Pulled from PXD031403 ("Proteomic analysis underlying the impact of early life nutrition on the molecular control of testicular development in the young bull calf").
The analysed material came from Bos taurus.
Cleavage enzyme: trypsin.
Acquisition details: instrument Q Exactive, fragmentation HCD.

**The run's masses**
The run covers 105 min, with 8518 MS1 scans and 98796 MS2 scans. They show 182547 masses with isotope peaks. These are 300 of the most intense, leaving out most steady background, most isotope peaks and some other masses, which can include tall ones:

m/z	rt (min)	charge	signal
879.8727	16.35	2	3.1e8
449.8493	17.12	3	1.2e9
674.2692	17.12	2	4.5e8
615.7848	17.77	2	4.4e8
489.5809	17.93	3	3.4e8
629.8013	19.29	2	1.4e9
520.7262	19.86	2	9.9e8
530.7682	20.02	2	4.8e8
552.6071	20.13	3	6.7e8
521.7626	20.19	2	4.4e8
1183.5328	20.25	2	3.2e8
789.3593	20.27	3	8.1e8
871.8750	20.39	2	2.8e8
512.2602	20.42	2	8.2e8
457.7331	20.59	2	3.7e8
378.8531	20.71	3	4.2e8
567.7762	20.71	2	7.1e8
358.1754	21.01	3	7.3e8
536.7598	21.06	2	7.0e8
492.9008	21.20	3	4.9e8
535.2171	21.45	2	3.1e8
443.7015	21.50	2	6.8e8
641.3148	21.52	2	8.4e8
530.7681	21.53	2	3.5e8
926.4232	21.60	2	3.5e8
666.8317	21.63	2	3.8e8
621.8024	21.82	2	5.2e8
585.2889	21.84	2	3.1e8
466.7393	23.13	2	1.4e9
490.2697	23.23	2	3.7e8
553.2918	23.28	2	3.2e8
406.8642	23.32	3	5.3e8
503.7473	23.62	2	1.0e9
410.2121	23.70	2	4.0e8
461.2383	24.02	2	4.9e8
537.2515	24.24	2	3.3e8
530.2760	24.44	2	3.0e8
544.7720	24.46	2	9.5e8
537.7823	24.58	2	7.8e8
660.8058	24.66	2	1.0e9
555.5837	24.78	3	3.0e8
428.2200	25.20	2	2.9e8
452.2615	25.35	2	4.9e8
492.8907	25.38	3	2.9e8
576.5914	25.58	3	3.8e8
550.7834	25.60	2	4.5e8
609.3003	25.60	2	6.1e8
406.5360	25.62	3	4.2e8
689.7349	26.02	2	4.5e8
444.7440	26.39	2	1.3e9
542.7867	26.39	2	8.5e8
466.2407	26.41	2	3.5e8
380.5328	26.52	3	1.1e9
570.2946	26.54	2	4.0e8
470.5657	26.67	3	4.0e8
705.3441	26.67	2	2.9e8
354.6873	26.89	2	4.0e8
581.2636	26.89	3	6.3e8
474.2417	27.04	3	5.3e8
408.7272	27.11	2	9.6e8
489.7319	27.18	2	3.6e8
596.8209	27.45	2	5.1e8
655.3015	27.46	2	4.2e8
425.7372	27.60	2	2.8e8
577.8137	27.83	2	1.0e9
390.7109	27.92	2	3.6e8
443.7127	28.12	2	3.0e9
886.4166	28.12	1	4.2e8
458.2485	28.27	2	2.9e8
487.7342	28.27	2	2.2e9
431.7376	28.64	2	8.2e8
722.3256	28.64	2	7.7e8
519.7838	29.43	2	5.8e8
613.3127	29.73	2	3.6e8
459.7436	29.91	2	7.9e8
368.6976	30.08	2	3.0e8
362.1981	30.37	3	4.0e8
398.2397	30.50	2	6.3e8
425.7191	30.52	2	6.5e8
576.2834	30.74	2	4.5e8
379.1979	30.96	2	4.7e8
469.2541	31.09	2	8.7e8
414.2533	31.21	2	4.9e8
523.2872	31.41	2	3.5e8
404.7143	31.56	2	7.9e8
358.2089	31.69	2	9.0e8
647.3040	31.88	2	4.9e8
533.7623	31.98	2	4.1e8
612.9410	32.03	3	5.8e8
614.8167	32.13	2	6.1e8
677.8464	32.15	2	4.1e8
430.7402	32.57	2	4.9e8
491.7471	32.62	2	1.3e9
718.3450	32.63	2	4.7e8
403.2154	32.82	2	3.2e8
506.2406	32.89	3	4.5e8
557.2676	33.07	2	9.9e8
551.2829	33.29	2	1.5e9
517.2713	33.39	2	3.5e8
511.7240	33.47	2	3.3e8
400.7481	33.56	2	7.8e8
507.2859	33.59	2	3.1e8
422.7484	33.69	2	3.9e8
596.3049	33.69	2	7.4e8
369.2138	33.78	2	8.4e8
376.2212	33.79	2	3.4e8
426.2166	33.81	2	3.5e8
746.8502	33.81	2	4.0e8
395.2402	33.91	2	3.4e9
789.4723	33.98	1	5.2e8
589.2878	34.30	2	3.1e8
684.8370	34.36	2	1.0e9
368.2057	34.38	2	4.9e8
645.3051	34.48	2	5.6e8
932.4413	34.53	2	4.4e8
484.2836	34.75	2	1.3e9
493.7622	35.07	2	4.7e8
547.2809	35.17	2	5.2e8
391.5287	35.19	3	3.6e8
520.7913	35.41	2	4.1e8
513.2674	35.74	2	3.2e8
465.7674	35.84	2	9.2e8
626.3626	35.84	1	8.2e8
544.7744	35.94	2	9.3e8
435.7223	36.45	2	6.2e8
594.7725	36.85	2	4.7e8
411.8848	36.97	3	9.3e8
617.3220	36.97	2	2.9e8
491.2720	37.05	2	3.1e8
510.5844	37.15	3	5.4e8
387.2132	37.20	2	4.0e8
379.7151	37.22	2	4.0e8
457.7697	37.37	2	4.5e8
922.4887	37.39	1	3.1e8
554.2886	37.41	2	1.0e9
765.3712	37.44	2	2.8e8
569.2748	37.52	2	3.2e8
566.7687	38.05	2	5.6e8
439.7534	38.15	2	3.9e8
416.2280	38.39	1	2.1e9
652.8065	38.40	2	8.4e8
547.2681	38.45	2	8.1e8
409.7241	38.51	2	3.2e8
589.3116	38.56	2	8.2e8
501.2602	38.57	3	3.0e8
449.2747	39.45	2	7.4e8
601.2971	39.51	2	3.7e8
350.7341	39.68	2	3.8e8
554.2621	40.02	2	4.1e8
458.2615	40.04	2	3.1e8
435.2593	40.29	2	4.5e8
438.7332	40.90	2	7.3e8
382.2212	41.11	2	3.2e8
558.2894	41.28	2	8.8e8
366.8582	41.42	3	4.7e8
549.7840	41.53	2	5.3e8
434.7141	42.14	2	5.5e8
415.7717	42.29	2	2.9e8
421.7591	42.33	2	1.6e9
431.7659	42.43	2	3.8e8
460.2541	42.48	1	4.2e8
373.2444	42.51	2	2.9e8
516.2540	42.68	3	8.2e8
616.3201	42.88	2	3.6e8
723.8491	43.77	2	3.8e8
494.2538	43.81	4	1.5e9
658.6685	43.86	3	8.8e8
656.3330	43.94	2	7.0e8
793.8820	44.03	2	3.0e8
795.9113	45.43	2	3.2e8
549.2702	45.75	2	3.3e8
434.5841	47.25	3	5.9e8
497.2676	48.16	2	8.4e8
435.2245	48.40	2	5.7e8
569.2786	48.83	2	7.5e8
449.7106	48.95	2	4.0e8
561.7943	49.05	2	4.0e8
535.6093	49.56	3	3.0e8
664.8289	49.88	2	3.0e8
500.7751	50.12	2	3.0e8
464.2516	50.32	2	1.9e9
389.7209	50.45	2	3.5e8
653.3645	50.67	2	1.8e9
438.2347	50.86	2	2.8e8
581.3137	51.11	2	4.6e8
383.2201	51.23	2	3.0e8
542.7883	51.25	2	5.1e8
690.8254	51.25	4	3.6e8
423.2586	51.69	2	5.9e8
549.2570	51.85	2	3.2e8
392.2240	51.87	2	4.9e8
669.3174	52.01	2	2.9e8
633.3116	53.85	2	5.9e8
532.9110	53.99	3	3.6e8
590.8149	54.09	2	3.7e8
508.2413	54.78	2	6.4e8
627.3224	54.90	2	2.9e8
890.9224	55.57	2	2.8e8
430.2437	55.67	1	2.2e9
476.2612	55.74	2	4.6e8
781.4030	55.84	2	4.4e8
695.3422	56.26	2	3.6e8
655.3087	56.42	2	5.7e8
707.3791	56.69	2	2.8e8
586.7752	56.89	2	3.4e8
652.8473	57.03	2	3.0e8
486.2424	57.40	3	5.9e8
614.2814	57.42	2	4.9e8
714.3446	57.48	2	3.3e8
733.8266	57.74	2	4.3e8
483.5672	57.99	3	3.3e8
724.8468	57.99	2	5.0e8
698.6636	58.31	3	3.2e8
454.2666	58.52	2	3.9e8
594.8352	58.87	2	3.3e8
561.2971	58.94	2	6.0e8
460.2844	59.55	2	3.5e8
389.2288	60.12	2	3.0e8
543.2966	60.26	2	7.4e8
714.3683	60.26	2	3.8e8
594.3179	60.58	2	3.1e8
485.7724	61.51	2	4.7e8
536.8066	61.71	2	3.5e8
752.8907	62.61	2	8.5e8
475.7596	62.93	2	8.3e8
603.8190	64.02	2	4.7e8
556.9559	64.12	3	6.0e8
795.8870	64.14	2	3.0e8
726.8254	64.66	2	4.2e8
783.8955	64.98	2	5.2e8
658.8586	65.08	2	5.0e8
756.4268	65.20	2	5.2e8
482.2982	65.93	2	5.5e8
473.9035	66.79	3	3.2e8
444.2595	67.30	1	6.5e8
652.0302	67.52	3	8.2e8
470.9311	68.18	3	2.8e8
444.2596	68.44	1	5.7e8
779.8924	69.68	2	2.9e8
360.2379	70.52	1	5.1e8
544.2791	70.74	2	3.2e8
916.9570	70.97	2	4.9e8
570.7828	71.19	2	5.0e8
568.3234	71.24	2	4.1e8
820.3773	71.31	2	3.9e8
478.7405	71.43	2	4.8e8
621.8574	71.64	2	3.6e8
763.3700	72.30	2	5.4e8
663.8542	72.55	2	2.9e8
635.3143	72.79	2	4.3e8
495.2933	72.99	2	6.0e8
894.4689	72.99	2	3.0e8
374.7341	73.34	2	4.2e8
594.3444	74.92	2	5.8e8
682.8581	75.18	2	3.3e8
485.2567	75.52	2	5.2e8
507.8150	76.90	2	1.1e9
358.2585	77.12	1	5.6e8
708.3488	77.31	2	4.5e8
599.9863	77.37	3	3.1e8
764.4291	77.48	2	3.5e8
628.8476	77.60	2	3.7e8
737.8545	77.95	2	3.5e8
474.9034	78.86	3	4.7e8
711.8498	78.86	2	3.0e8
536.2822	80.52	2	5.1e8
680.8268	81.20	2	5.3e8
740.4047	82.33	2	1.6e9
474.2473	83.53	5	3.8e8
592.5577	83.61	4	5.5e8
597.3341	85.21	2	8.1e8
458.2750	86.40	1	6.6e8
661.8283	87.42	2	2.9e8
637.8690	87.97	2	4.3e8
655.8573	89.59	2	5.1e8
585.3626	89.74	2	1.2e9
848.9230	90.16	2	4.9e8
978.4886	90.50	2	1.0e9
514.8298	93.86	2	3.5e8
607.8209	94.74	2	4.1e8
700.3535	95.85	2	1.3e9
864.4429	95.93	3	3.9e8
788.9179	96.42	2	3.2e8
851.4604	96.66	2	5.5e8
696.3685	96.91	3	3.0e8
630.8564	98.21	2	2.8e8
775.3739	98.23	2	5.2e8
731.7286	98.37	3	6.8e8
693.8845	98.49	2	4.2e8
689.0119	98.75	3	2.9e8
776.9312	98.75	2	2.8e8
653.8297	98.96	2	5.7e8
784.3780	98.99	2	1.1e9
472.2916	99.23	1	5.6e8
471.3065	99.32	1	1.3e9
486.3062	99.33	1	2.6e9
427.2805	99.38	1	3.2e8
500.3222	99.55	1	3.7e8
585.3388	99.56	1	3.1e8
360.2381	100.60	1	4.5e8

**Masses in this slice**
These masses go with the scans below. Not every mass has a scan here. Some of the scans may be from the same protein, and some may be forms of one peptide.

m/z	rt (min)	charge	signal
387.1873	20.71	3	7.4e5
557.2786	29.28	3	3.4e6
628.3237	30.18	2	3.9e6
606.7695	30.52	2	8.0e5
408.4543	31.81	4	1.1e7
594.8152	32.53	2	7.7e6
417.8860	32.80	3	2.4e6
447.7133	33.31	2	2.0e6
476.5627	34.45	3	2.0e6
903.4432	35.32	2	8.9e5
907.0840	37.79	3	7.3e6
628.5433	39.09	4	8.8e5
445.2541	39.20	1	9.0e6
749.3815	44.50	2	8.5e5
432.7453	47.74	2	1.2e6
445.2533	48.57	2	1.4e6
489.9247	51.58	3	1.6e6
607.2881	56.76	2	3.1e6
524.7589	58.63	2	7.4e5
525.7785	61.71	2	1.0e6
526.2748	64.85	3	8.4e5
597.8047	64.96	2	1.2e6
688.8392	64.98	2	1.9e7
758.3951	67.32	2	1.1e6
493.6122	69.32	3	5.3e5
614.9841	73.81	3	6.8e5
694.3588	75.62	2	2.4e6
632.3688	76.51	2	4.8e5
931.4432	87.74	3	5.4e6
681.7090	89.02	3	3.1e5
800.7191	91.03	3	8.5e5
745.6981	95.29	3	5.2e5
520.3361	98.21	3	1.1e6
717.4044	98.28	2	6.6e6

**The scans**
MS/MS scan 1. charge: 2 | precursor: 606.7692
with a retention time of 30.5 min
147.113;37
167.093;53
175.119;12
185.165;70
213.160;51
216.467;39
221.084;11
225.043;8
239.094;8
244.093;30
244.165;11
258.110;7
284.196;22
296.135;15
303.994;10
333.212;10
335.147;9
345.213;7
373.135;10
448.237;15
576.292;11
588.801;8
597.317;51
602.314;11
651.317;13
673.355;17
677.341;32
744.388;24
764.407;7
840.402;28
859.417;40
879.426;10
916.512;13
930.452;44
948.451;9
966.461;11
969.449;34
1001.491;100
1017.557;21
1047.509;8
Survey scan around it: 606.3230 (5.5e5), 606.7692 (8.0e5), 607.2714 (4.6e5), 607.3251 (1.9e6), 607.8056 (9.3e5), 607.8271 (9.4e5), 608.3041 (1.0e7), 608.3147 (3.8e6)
Best hit: DQEYTQIC[+57.0215]R (99%)
Ion assignments:
175.119 y1 +R
335.147 y2 +C[+57.0215]
448.237 y3 +I
576.292 y4 +Q
677.341 y5 +T
840.402 y6 +Y
969.449 y7 +E
244.093 b2 +DQ
373.135 b3 +E
Another precursor seems to contribute: VLAADAAEQTPK, charge 2, m/z 607.33; its peaks: y1 147.113, b2 213.160, y2 244.165, b3 284.196, y3 345.213, y5 602.314, y6 673.355, y7 744.388, y8 859.417, y9 930.452, y10 1001.491

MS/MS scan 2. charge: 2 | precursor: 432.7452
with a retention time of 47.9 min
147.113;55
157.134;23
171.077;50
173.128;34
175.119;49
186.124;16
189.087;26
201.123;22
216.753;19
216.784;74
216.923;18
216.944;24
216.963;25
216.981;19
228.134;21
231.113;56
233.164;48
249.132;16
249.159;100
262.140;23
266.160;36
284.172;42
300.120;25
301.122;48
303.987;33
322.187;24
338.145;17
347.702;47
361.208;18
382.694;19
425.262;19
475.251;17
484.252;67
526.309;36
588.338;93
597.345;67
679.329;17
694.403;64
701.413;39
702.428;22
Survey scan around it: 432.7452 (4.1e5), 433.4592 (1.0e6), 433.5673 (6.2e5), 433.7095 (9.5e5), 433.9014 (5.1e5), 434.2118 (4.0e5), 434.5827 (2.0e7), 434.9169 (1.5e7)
Best hit: YLLNVDK (99%)
Ion assignments:
147.113 y1 +K
262.140 y2 +D
361.208 y3 +V
475.251 y4 +N
588.338 y5 +L
701.413 y6 +L
249.159 a2
Another precursor seems to contribute: QFESLPATHIR, charge 3, m/z 433.57; its peaks: y1 175.119, y3 425.262, y4 526.309, y5 597.345, y6 694.403

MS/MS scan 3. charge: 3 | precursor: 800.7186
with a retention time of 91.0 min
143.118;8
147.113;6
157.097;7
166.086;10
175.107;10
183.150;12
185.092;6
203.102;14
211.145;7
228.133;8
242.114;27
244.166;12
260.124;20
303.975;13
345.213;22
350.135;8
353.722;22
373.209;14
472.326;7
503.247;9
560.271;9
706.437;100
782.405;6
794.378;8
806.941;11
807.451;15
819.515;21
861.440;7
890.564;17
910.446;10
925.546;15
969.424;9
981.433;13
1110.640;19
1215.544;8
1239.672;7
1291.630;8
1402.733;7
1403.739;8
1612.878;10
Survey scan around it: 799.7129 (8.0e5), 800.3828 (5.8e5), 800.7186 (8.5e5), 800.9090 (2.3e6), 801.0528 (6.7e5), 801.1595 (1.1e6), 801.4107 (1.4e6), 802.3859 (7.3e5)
Best hit: LNASSLGQFTAQSLSEEYYYK picked at isotope +1 (55%) or something else (45%)
Ion assignments:
147.113 y1 +K
981.433 y7
228.133 b2 +LN
794.378 precursor-18^3+

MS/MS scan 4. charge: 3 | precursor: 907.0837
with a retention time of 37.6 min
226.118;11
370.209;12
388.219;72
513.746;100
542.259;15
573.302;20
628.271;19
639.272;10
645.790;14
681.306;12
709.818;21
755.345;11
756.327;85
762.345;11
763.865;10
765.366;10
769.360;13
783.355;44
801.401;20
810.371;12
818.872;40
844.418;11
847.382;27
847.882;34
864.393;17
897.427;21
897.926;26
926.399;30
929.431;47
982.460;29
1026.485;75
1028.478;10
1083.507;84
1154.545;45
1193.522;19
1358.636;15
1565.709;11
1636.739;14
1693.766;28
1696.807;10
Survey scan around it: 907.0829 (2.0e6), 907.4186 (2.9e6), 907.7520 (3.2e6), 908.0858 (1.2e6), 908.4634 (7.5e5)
Best hit: EEPRVPWMEQEGPEYWDRETR (60%) or something else (40%)
Ion assignments:
1154.545 b9
1565.709 b13
783.355 b13^2+
847.882 b14^2+ +E
844.418 y6-18
645.790 y10-18^2+

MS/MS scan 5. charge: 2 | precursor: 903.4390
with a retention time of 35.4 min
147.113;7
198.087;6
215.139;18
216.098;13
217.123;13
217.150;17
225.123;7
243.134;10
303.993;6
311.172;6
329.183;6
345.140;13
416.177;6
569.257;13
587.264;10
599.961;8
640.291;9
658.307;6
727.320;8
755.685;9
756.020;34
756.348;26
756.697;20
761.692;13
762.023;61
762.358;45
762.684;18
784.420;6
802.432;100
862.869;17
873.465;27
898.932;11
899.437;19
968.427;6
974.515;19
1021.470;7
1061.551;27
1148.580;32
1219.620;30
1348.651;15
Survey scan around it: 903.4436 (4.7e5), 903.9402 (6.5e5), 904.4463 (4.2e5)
Best hit: ELSQEASSTAPGSEATIK (99%)
Ion assignments:
147.113 y1 +K
802.432 y8
873.465 y9 +A
974.515 y10 +T
1061.551 y11 +S
1148.580 y12 +S
1219.620 y13 +A
1348.651 y14 +E
243.134 b2 +EL
587.264 b5 +SQE
658.307 b6 +A
784.420 y8-18
225.123 b2-18
569.257 b5-18
640.291 b6-18
727.320 b7-18
215.139 a2
198.087 SQ-18 internal
216.098 SQ internal
311.172 LSQ-18 internal
329.183 LSQ internal
345.140 SQE internal
416.177 SQEA internal

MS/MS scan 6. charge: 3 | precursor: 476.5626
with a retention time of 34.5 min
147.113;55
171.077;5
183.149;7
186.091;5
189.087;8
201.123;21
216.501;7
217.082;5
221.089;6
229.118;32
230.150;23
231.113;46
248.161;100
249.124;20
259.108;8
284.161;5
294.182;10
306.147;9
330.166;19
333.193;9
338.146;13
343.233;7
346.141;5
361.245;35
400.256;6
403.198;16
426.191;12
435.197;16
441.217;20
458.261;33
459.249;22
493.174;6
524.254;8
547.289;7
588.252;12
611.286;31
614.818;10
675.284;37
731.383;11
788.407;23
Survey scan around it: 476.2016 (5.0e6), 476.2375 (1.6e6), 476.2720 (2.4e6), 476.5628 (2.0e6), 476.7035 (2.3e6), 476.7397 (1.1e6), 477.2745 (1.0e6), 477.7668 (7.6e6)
Best hit: EHC[+57.0215]TFNHELLK (60%) or something else (40%)
Ion assignments:
147.113 y1 +K

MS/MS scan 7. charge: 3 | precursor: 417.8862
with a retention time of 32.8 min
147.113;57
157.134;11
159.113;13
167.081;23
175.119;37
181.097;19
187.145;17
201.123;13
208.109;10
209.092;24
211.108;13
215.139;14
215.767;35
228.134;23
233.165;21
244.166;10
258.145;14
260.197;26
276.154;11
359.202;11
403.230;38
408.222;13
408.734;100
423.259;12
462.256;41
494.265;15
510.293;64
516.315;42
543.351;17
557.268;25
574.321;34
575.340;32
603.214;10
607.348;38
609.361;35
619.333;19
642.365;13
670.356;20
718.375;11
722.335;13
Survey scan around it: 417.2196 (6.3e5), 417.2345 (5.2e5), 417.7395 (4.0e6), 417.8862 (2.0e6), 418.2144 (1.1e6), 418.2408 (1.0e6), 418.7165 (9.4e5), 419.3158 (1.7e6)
Best hit: NADHQAVLLDR (90%)
Ion assignments:
175.119 y1 +R
403.230 y3 +LD
516.315 y4 +L

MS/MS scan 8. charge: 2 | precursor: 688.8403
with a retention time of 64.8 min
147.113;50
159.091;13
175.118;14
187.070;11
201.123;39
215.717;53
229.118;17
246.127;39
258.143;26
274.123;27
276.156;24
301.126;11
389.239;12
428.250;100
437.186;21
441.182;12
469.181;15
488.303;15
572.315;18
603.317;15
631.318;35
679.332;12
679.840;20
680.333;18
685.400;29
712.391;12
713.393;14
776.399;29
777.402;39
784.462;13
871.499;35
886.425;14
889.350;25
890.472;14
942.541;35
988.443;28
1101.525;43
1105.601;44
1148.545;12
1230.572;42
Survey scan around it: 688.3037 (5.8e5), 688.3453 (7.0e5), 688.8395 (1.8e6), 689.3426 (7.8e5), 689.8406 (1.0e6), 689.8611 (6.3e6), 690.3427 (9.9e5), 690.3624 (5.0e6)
Best hit: DLEEMRDVLEK (99%)
Ion assignments:
147.113 y1 +K
276.156 y2 +E
389.239 y3 +L
488.303 y4 +V
890.472 y7 +MRD
1148.545 y9 +EE
631.318 y10^2+ +L
229.118 b2 +DL
988.443 b8
1101.525 b9 +L
1230.572 b10 +E
258.143 y2-18
201.123 a2
679.840 precursor-18^2+
680.333 precursor-17^2+

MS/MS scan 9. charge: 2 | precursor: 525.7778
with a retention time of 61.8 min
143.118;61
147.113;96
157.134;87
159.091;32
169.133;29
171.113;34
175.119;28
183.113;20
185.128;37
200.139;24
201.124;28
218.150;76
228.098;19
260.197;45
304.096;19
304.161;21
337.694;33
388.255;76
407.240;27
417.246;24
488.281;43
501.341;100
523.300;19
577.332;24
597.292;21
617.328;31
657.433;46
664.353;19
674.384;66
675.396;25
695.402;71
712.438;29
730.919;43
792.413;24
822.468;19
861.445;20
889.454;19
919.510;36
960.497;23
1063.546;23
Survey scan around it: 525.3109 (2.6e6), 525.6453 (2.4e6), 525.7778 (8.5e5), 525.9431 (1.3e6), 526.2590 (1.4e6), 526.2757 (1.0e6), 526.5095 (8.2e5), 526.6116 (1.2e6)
Best hit: MGDLTSLVSK (90%)
Ion assignments:
147.113 y1 +K
919.510 y9
304.096 b3 +MGD

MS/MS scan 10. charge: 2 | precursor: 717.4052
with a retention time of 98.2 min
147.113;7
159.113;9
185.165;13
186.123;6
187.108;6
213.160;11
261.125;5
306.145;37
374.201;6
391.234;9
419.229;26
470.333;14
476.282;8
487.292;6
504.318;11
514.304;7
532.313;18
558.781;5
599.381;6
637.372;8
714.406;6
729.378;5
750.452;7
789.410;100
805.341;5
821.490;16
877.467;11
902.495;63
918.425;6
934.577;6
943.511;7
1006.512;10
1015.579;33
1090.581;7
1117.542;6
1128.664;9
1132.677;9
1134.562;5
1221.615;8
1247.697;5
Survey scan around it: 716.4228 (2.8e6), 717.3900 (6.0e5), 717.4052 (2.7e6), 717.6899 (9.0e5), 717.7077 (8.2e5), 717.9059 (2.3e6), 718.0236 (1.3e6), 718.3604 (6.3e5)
Best hit: TGFLILPTDLTSR (90%)
Ion assignments:
476.282 y4
789.410 y7 +PTD
902.495 y8 +L
1015.579 y9 +I
1128.664 y10 +L
306.145 b3 +TGF
419.229 b4 +L
532.313 b5 +I
514.304 b5-18
391.234 a4
504.318 a5
Another precursor seems to contribute: IVMFTIDIGEAPK, charge 2, m/z 717.39; its peaks: y1 147.113, b2 213.160, y7 729.378, y9 943.511, y10 1090.581, y11 1221.615

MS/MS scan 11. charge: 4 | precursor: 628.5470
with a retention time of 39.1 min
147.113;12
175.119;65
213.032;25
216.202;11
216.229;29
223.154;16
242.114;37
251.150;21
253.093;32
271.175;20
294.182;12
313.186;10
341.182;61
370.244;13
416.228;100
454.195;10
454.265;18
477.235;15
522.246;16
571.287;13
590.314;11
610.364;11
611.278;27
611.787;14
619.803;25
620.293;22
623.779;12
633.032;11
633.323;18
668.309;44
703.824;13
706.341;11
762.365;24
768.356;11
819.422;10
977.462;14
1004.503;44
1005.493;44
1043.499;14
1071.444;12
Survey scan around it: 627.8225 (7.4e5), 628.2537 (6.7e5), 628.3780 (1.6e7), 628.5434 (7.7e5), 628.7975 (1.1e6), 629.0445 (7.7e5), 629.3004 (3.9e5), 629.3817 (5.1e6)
Best hit: LEAHRGDTGPWDAQSQETEVER (90%)
Ion assignments:
175.119 y1 +R
633.323 y5
762.365 y6 +E
977.462 y8 +SQ
668.309 b12^2+
703.824 b13^2+ +A

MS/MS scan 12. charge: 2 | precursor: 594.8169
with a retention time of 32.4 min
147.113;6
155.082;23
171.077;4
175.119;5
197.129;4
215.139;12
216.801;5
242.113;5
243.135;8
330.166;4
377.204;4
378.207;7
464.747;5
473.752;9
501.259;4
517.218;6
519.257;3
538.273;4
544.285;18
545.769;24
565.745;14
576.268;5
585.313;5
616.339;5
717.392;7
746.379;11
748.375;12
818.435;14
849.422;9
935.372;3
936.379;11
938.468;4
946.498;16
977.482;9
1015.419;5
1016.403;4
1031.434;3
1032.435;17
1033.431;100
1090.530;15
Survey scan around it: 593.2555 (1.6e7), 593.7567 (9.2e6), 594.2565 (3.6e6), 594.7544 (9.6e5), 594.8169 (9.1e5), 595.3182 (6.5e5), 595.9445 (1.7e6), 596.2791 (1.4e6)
Best hit: ELQTTEQLAR (99%)
Ion assignments:
175.119 y1 +R
616.339 y5
717.392 y6 +T
818.435 y7 +T
946.498 y8 +Q
473.752 y8^2+
243.135 b2 +EL
464.747 y8-18^2+
215.139 a2

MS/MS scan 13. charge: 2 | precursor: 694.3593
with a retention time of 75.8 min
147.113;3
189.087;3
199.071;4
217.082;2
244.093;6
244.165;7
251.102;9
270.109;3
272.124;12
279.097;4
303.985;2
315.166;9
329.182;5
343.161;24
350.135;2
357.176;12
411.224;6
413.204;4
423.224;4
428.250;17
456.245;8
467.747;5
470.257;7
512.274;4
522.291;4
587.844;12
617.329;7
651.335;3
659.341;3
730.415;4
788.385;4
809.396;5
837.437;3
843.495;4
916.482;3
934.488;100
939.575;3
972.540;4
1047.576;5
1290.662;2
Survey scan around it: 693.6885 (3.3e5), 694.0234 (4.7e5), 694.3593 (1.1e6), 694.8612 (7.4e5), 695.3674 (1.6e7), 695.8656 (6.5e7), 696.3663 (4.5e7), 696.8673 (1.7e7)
Best hit: DTAQELLFPEPK (90%)
Ion assignments:
147.113 y1 +K
244.165 y2 +P
470.257 y4 +PE
617.329 y5 +F
730.415 y6 +L
843.495 y7 +L
972.540 y8 +E
217.082 b2 +DT
199.071 b2-18
270.109 b3-18
189.087 a2

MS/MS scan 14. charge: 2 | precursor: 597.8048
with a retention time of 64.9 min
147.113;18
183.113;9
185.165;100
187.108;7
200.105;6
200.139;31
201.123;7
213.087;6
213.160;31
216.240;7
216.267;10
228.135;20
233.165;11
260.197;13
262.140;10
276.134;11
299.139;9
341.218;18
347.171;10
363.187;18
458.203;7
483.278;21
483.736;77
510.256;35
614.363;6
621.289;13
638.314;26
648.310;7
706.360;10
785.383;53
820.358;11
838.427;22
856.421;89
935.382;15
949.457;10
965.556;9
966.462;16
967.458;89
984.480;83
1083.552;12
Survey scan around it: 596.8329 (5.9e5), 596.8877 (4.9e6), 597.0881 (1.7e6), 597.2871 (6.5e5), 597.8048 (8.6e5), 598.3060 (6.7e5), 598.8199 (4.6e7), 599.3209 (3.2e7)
Best hit: NLESIENTFK (90%)
Ion assignments:
147.113 y1 +K
638.314 y5
838.427 y7 +SI
228.135 b2 +NL
621.289 y5-17
949.457 y8-18
200.139 a2

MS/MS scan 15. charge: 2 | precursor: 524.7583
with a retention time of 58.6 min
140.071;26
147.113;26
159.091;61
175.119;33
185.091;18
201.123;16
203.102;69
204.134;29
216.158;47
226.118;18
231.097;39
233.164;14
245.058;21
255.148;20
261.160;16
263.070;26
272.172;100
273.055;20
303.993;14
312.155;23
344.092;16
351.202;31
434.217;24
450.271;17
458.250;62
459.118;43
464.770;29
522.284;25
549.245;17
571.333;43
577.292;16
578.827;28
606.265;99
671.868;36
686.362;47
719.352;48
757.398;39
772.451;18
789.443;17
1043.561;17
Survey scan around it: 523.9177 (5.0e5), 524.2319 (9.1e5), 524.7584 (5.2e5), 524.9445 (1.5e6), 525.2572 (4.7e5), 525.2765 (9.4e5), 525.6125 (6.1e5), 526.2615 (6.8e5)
Best hit: ESLLGDMAGR (99%)
Ion assignments:
175.119 y1 +R
434.217 y4 +MAG
549.245 y5 +D
606.265 y6 +G
719.352 y7 +L
312.155 b3-18

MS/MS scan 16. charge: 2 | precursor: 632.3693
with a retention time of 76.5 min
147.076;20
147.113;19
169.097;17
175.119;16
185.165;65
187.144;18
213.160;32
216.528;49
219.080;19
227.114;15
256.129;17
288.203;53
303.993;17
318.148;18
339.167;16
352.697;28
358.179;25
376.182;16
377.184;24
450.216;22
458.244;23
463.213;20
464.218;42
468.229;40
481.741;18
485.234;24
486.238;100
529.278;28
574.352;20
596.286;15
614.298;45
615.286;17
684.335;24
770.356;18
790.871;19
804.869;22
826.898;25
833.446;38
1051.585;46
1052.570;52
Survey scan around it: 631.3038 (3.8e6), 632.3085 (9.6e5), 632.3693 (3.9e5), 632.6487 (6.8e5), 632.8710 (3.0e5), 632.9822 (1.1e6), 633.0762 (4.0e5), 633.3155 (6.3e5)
Best hit: LVTNYVSLLNK (90%)
Ion assignments:
147.113 y1 +K
574.352 y5
1051.585 y9
213.160 b2 +LV
185.165 a2

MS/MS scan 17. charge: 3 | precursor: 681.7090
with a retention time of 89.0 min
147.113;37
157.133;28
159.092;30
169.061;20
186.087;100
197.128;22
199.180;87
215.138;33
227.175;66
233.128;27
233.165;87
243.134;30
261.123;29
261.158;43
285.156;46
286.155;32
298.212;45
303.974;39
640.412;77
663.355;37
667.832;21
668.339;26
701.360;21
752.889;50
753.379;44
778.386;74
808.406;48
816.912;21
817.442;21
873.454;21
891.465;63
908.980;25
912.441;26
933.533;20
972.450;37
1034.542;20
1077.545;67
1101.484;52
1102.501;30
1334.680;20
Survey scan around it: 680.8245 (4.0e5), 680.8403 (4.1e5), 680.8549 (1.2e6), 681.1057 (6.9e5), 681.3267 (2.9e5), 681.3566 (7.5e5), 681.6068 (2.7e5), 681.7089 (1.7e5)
Best hit: LLALQGIANDFPKGEESLK (90%)
Ion assignments:
147.113 y1 +K
1034.542 y9
667.832 y12^2+ +AND
752.889 y14^2+ +GI
816.912 y15^2+ +Q
873.454 y16^2+ +L
908.980 y17^2+ +A
227.175 b2 +LL
298.212 b3 +A
808.406 y15-17^2+
199.180 a2
668.339 y12^2+ isotope

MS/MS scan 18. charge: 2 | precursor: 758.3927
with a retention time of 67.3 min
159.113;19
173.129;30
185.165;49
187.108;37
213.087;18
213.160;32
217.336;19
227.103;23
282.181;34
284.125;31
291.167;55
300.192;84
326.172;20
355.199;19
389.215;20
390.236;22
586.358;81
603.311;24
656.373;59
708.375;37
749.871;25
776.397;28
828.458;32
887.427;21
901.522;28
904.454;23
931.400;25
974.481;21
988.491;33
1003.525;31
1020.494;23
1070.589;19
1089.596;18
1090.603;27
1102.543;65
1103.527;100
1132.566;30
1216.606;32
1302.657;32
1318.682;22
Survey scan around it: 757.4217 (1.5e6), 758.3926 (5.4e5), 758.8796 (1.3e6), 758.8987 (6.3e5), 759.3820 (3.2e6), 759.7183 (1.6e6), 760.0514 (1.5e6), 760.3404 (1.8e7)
Best hit: SVLLDC[+57.0215]ATPDAVVR (90%)
Ion assignments:
656.373 y6
828.458 y8 +AT
988.491 y9 +C[+57.0215]
1216.606 y11 +LD
187.108 b2 +SV
300.192 b3 +L
282.181 b3-18
159.113 a2
284.125 PDA internal

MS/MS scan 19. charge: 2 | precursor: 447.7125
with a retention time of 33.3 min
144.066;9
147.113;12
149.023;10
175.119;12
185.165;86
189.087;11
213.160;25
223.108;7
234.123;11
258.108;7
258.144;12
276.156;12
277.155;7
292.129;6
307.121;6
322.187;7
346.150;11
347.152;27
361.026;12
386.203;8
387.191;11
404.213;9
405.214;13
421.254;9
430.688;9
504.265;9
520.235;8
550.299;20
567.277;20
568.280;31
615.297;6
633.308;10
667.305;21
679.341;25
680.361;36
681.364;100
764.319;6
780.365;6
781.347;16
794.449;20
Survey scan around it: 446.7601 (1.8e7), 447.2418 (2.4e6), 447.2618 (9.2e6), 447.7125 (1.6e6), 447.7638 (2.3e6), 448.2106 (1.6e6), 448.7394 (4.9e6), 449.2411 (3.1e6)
Best hit: NFEDIEK (90%)
Ion assignments:
147.113 y1 +K
276.156 y2 +E
504.265 y4 +DI
633.308 y5 +E
780.365 y6 +F
258.144 y2-18
615.297 y5-18
234.123 a2

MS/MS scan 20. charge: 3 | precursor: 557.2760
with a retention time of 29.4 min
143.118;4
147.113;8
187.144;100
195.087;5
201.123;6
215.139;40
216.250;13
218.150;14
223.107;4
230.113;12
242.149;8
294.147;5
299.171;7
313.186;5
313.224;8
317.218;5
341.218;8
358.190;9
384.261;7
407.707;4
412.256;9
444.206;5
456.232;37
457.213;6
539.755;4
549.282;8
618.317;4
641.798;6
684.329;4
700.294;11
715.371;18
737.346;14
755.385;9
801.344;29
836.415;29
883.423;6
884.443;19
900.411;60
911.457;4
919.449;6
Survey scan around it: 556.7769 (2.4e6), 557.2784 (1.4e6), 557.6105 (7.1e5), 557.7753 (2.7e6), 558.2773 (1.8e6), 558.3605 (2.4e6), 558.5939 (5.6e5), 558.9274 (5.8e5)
Best hit: APASGASAAAAEPAGSVER (60%) or something else (40%)
Ion assignments:
618.317 y6
715.371 y7 +P
358.190 y7^2+
684.329 b9
737.346 b10-18

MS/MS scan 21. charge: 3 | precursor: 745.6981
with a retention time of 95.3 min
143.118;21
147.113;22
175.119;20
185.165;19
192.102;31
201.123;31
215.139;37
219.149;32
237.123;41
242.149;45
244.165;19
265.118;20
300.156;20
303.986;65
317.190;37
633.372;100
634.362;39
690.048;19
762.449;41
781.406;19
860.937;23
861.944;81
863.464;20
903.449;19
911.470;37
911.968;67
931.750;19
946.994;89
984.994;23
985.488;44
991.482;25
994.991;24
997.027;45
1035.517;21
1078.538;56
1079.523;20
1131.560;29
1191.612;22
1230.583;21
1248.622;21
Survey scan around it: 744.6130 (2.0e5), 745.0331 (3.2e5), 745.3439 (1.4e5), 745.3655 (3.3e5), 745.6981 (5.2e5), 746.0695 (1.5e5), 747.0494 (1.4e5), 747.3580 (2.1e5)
Best hit: YTFTMDGVKEEDLAPFTLR picked at isotope +2 (85%) or something else (15%)
Ion assignments:
175.119 y1 +R
633.372 y5
317.190 y5^2+
860.937 y15^2+
911.470 y16^2+ +T
984.994 y17^2+ +F
1035.517 y18^2+ +T
265.118 b2 +YT
237.123 a2
300.156 DLA internal
911.968 y16^2+ isotope
985.488 y17^2+ isotope

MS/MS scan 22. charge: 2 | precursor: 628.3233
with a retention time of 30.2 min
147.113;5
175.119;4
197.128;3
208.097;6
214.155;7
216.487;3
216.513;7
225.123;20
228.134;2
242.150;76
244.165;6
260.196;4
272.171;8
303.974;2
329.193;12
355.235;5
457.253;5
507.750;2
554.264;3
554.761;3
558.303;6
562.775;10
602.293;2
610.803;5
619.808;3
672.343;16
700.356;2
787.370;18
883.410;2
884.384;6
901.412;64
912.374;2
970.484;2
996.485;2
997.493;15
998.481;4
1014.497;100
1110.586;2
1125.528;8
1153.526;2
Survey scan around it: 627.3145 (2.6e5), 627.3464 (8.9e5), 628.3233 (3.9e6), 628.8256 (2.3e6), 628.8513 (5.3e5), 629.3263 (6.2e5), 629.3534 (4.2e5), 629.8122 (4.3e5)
Best hit: LQINDNTQGPR (99%)
Ion assignments:
175.119 y1 +R
272.171 y2 +P
329.193 y3 +G
457.253 y4 +Q
558.303 y5 +T
672.343 y6 +N
787.370 y7 +D
901.412 y8 +N
1014.497 y9 +I
507.750 y9^2+
242.150 b2 +LQ
355.235 b3 +I
883.410 y8-18
884.384 y8-17
996.485 y9-18
1125.528 y10-17
562.775 y10-18^2+
225.123 b2-17
214.155 a2
619.808 precursor-17^2+
228.134 IN internal

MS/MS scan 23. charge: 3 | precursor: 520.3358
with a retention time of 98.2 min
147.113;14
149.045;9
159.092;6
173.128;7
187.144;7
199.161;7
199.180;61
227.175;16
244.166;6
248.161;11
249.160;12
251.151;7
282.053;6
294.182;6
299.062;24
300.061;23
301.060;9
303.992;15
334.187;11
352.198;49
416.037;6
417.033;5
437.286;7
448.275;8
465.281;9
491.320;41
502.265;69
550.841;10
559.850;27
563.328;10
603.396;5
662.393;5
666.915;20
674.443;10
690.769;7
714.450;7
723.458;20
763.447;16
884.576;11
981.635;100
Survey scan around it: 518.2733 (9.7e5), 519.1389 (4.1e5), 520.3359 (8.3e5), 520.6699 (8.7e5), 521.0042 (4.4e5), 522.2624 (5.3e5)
Best hit: ILTIHPPILLSLTK (99%)
Ion assignments:
147.113 y1 +K
248.161 y2 +T
448.275 y4 +SL
674.443 y6 +LL
884.576 y8 +PI
981.635 y9 +P
491.320 y9^2+
559.850 y10^2+ +H
666.915 y12^2+ +TI
723.458 y13^2+ +L
227.175 b2 +IL
550.841 y10-18^2+
714.450 y13-18^2+
199.180 a2
251.151 IH internal
334.187 TIH-18 internal
352.198 TIH internal
465.281 LTIH internal

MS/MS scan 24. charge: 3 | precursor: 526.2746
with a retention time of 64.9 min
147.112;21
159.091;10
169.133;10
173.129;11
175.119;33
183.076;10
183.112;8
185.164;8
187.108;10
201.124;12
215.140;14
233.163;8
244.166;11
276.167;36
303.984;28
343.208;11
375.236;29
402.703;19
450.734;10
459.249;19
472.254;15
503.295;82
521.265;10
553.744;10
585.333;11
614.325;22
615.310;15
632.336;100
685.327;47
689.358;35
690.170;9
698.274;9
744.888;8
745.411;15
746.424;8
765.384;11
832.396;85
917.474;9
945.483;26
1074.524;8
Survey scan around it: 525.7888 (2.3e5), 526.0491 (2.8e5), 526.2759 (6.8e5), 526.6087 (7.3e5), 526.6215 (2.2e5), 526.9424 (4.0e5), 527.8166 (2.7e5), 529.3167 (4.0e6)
Best hit: AQDRVDFLEQVTR (99%)
Ion assignments:
175.119 y1 +R
276.167 y2 +T
375.236 y3 +V
503.295 y4 +Q
632.336 y5 +E
689.358 y11^2+
685.327 b6
832.396 b7 +F
945.483 b8 +L
1074.524 b9 +E
614.325 y5-18
615.310 y5-17
183.076 b2-17
173.129 VT-28 internal
183.112 VT-18 internal
201.124 VT internal

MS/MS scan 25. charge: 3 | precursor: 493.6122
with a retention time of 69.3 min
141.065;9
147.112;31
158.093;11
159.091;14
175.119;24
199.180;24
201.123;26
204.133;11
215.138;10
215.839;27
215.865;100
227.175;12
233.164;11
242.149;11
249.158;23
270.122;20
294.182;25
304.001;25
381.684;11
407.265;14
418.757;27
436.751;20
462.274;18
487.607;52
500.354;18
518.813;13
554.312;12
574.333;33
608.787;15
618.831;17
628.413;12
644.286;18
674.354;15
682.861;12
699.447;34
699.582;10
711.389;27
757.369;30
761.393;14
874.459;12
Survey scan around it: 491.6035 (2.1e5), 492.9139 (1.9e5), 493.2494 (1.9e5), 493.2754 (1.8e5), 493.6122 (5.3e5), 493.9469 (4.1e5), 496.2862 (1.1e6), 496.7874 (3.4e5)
Best hit: QWQLSHAQVLLR (98%)
Ion assignments:
175.119 y1 +R
500.354 y4 +VLL
628.413 y5 +Q
699.447 y6 +A
418.757 y7^2+ +H
462.274 y8^2+ +S
518.813 y9^2+ +L
158.093 y1-17
574.333 y10-17^2+
381.684 b6-18^2+
487.607 precursor-18^3+
159.091 W immonium

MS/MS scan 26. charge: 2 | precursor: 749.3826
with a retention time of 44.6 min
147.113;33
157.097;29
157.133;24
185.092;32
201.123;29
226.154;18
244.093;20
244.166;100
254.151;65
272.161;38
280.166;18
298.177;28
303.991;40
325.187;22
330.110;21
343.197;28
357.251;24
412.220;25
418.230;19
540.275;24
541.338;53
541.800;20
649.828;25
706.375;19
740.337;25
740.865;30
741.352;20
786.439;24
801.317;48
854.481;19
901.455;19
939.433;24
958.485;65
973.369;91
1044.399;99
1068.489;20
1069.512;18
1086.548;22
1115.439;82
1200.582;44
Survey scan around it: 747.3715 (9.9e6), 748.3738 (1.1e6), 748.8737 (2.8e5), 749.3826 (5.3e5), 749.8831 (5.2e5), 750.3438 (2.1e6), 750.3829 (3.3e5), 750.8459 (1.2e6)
Best hit: SPLNQGDSSAPSLPK (99%)
Ion assignments:
147.113 y1 +K
244.166 y2 +P
357.251 y3 +L
541.338 y5 +PS
786.439 y8 +SSA
901.455 y9 +D
958.485 y10 +G
1086.548 y11 +Q
1200.582 y12 +N
185.092 b2 +SP
298.177 b3 +L
412.220 b4 +N
540.275 b5 +Q
226.154 y2-18
1069.512 y11-17
280.166 b3-18
157.097 a2
740.865 precursor-17^2+
201.123 SL internal
325.187 PLN internal

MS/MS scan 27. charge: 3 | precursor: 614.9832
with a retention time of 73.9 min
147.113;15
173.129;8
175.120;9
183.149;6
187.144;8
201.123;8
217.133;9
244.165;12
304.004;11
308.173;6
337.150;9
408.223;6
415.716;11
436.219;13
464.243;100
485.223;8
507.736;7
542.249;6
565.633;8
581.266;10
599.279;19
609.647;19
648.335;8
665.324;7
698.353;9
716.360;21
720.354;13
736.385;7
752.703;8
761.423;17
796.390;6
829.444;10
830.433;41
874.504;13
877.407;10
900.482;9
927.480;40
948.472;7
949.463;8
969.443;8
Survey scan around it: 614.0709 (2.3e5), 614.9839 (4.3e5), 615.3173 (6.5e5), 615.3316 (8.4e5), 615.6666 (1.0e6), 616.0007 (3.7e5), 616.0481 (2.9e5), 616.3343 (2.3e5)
Best hit: ETRPDQNQLLQLMEK (90%)
Ion assignments:
147.113 y1 +K
648.335 y5
761.423 y6 +L
874.504 y7 +L
599.279 b5
969.443 b8 +QNQ
485.223 b8^2+
581.266 b5-18

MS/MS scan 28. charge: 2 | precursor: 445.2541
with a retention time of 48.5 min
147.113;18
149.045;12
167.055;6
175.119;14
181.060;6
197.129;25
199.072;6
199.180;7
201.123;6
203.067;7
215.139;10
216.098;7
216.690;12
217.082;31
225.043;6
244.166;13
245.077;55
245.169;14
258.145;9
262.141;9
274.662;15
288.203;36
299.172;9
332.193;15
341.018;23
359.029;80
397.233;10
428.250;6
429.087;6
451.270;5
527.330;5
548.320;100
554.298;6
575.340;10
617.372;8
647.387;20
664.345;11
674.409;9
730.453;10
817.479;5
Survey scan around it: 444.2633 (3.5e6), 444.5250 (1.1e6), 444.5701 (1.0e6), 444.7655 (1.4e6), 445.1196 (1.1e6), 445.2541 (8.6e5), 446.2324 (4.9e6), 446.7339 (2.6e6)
Best hit: TNVDSLLK (90%)
Ion assignments:
147.113 y1 +K
575.340 y5
674.409 y6 +V
216.098 b2 +TN
199.072 b2-17

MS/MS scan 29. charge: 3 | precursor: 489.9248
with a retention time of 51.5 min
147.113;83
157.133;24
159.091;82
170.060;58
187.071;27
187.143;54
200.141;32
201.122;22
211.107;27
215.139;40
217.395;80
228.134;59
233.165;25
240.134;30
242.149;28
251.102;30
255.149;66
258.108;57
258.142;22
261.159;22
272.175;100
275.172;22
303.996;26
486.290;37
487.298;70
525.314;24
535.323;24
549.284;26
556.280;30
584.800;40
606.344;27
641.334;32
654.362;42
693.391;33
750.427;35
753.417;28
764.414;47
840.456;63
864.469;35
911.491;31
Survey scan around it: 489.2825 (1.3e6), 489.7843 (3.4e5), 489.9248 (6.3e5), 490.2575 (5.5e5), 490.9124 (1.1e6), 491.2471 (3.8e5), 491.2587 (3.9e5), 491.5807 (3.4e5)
Best hit: WLAGEASVEHLQK (99%)
Ion assignments:
147.113 y1 +K
275.172 y2 +Q
525.314 y4 +HL
654.362 y5 +E
753.417 y6 +V
840.456 y7 +S
911.491 y8 +A
549.284 y10^2+ +GE
584.800 y11^2+ +A
641.334 y12^2+ +L
258.142 y2-17
272.175 a2
242.149 LAG internal
258.108 AGE internal
159.091 W immonium

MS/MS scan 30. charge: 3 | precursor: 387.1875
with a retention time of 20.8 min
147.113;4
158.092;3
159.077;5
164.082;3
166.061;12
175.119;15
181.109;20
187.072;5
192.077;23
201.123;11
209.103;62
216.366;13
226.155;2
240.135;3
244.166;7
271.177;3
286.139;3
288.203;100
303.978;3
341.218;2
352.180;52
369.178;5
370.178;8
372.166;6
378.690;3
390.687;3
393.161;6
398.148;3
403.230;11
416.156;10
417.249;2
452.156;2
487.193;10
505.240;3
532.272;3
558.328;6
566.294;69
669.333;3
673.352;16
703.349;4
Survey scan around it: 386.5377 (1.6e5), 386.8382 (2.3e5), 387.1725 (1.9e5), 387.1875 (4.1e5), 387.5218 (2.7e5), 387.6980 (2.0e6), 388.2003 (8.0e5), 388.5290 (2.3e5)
Best hit: QAYQHDLER (85%) or QAYQHDELR (5%)
Ion assignments for the leading candidate:
175.119 y1 +R
417.249 y3 +LE
532.272 y4 +D
669.333 y5 +H
372.166 b6^2+
158.092 y1-17
390.687 y6-17^2+

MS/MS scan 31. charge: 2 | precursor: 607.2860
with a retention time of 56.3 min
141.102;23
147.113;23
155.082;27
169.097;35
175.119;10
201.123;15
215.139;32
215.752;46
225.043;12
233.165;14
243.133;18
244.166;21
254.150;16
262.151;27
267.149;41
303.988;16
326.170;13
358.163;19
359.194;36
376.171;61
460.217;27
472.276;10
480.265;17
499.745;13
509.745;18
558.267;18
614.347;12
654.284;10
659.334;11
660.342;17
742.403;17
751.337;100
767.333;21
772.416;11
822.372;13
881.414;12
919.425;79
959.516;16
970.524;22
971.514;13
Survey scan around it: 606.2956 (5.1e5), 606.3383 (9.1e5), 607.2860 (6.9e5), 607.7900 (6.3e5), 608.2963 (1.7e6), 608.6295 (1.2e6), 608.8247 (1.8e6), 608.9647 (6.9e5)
Best hit: FFPAPYNDSR (99%)
Ion assignments:
175.119 y1 +R
262.151 y2 +S
654.284 y5 +YND
751.337 y6 +P
376.171 y6^2+
822.372 y7 +A
919.425 y8 +P
460.217 y8^2+
267.149 a2

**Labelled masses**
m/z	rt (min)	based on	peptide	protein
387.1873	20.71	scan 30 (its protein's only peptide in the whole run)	QAYQHDLER	ARHGEF18 (rests on one peptide)
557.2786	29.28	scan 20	APASGASAAAAEPAGSVER (uncertain)	E3 ubiquitin-protein ligase RNF213 (A0A3Q1LV49), if the peptide is right
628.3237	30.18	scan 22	LQINDNTQGPR	SYNE3
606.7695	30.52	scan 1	DQEYTQIC[+57.0215]R	E3 ubiquitin-protein ligase RNF213 (A0A3Q1LV49)
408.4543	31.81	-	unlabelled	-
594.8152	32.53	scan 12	ELQTTEQLAR	E3 ubiquitin-protein ligase RNF213 (A0A3Q1LV49)
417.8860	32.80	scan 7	NADHQAVLLDR	SYNE3
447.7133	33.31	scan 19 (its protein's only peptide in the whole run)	NFEDIEK	NEXN (rests on one peptide)
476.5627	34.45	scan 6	EHC[+57.0215]TFNHELLK (uncertain)	SYNE3, if the peptide is right
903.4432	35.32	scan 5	ELSQEASSTAPGSEATIK	NCOA2
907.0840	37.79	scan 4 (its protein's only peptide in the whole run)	EEPRVPWMEQEGPEYWDRETR (uncertain)	MHC class I antigen (W5XHY5), if the peptide is right (rests on one peptide)
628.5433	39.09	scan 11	LEAHRGDTGPWDAQSQETEVER	SYNE3
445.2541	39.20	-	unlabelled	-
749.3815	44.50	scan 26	SPLNQGDSSAPSLPK	CREBBP
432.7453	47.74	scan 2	YLLNVDK	E3 ubiquitin-protein ligase RNF213 (A0A3Q1LV49)
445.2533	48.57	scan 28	TNVDSLLK	E3 ubiquitin-protein ligase RNF213 (A0A3Q1LV49)
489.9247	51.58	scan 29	WLAGEASVEHLQK	E3 ubiquitin-protein ligase RNF213 (A0A3Q1LV49)
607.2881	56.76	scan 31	FFPAPYNDSR	E3 ubiquitin-protein ligase RNF213 (A0A3Q1LV49)
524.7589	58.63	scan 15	ESLLGDMAGR	E3 ubiquitin-protein ligase RNF213 (A0A3Q1LV49)
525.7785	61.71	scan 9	MGDLTSLVSK	E3 ubiquitin-protein ligase RNF213 (A0A3Q1LV49)
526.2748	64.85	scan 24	AQDRVDFLEQVTR	SYNE3
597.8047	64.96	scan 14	NLESIENTFK	E3 ubiquitin-protein ligase RNF213 (A0A3Q1LV49)
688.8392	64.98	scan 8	DLEEMRDVLEK	SYNE3
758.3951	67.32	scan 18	SVLLDC[+57.0215]ATPDAVVR	E3 ubiquitin-protein ligase RNF213 (A0A3Q1LV49)
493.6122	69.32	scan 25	QWQLSHAQVLLR	SYNE3
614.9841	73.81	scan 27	ETRPDQNQLLQLMEK	E3 ubiquitin-protein ligase RNF213 (A0A3Q1LV49)
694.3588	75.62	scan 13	DTAQELLFPEPK	E3 ubiquitin-protein ligase RNF213 (A0A3Q1LV49)
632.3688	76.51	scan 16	LVTNYVSLLNK	E3 ubiquitin-protein ligase RNF213 (A0A3Q1LV49)
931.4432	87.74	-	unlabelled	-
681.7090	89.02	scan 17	LLALQGIANDFPKGEESLK	SYNE3
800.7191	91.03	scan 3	LNASSLGQFTAQSLSEEYYYK picked at isotope +1 (uncertain)	E3 ubiquitin-protein ligase RNF213 (A0A3Q1LV49), if the peptide is right
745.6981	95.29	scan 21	YTFTMDGVKEEDLAPFTLR picked at isotope +2	E3 ubiquitin-protein ligase RNF213 (A0A3Q1LV49)
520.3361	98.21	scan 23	ILTIHPPILLSLTK	E3 ubiquitin-protein ligase RNF213 (A0A3Q1LV49)
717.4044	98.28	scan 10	TGFLILPTDLTSR	SYNE3

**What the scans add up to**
- Scans 1, 2, 9, 12, 13, 14, 15, 16, 18, 21, 23, 27, 28, 29 and 31: 15 peptides of E3 ubiquitin-protein ligase RNF213 (LOC509283, A0A3Q1LV49). These scans cover residues 289-300, 309-318, 783-797, 800-806, 860-869, 1005-1014, 1209-1216, 2318-2336, 2751-2760, 3117-3125, 3296-3309, 3862-3875, 3978-3988, 4247-4259 and 5080-5089 of its 5229 residues. Scans 3 and 20 may belong here too.
- Scans 7, 8, 10, 11, 17, 22, 24 and 25: 8 peptides of Nesprin-3 (SYNE3, A0AAA9SDZ4). These scans cover residues 137-147, 260-282, 318-330, 369-387, 411-421, 781-802 and 887-899 of its 1086 residues. Scan 6 may belong here too.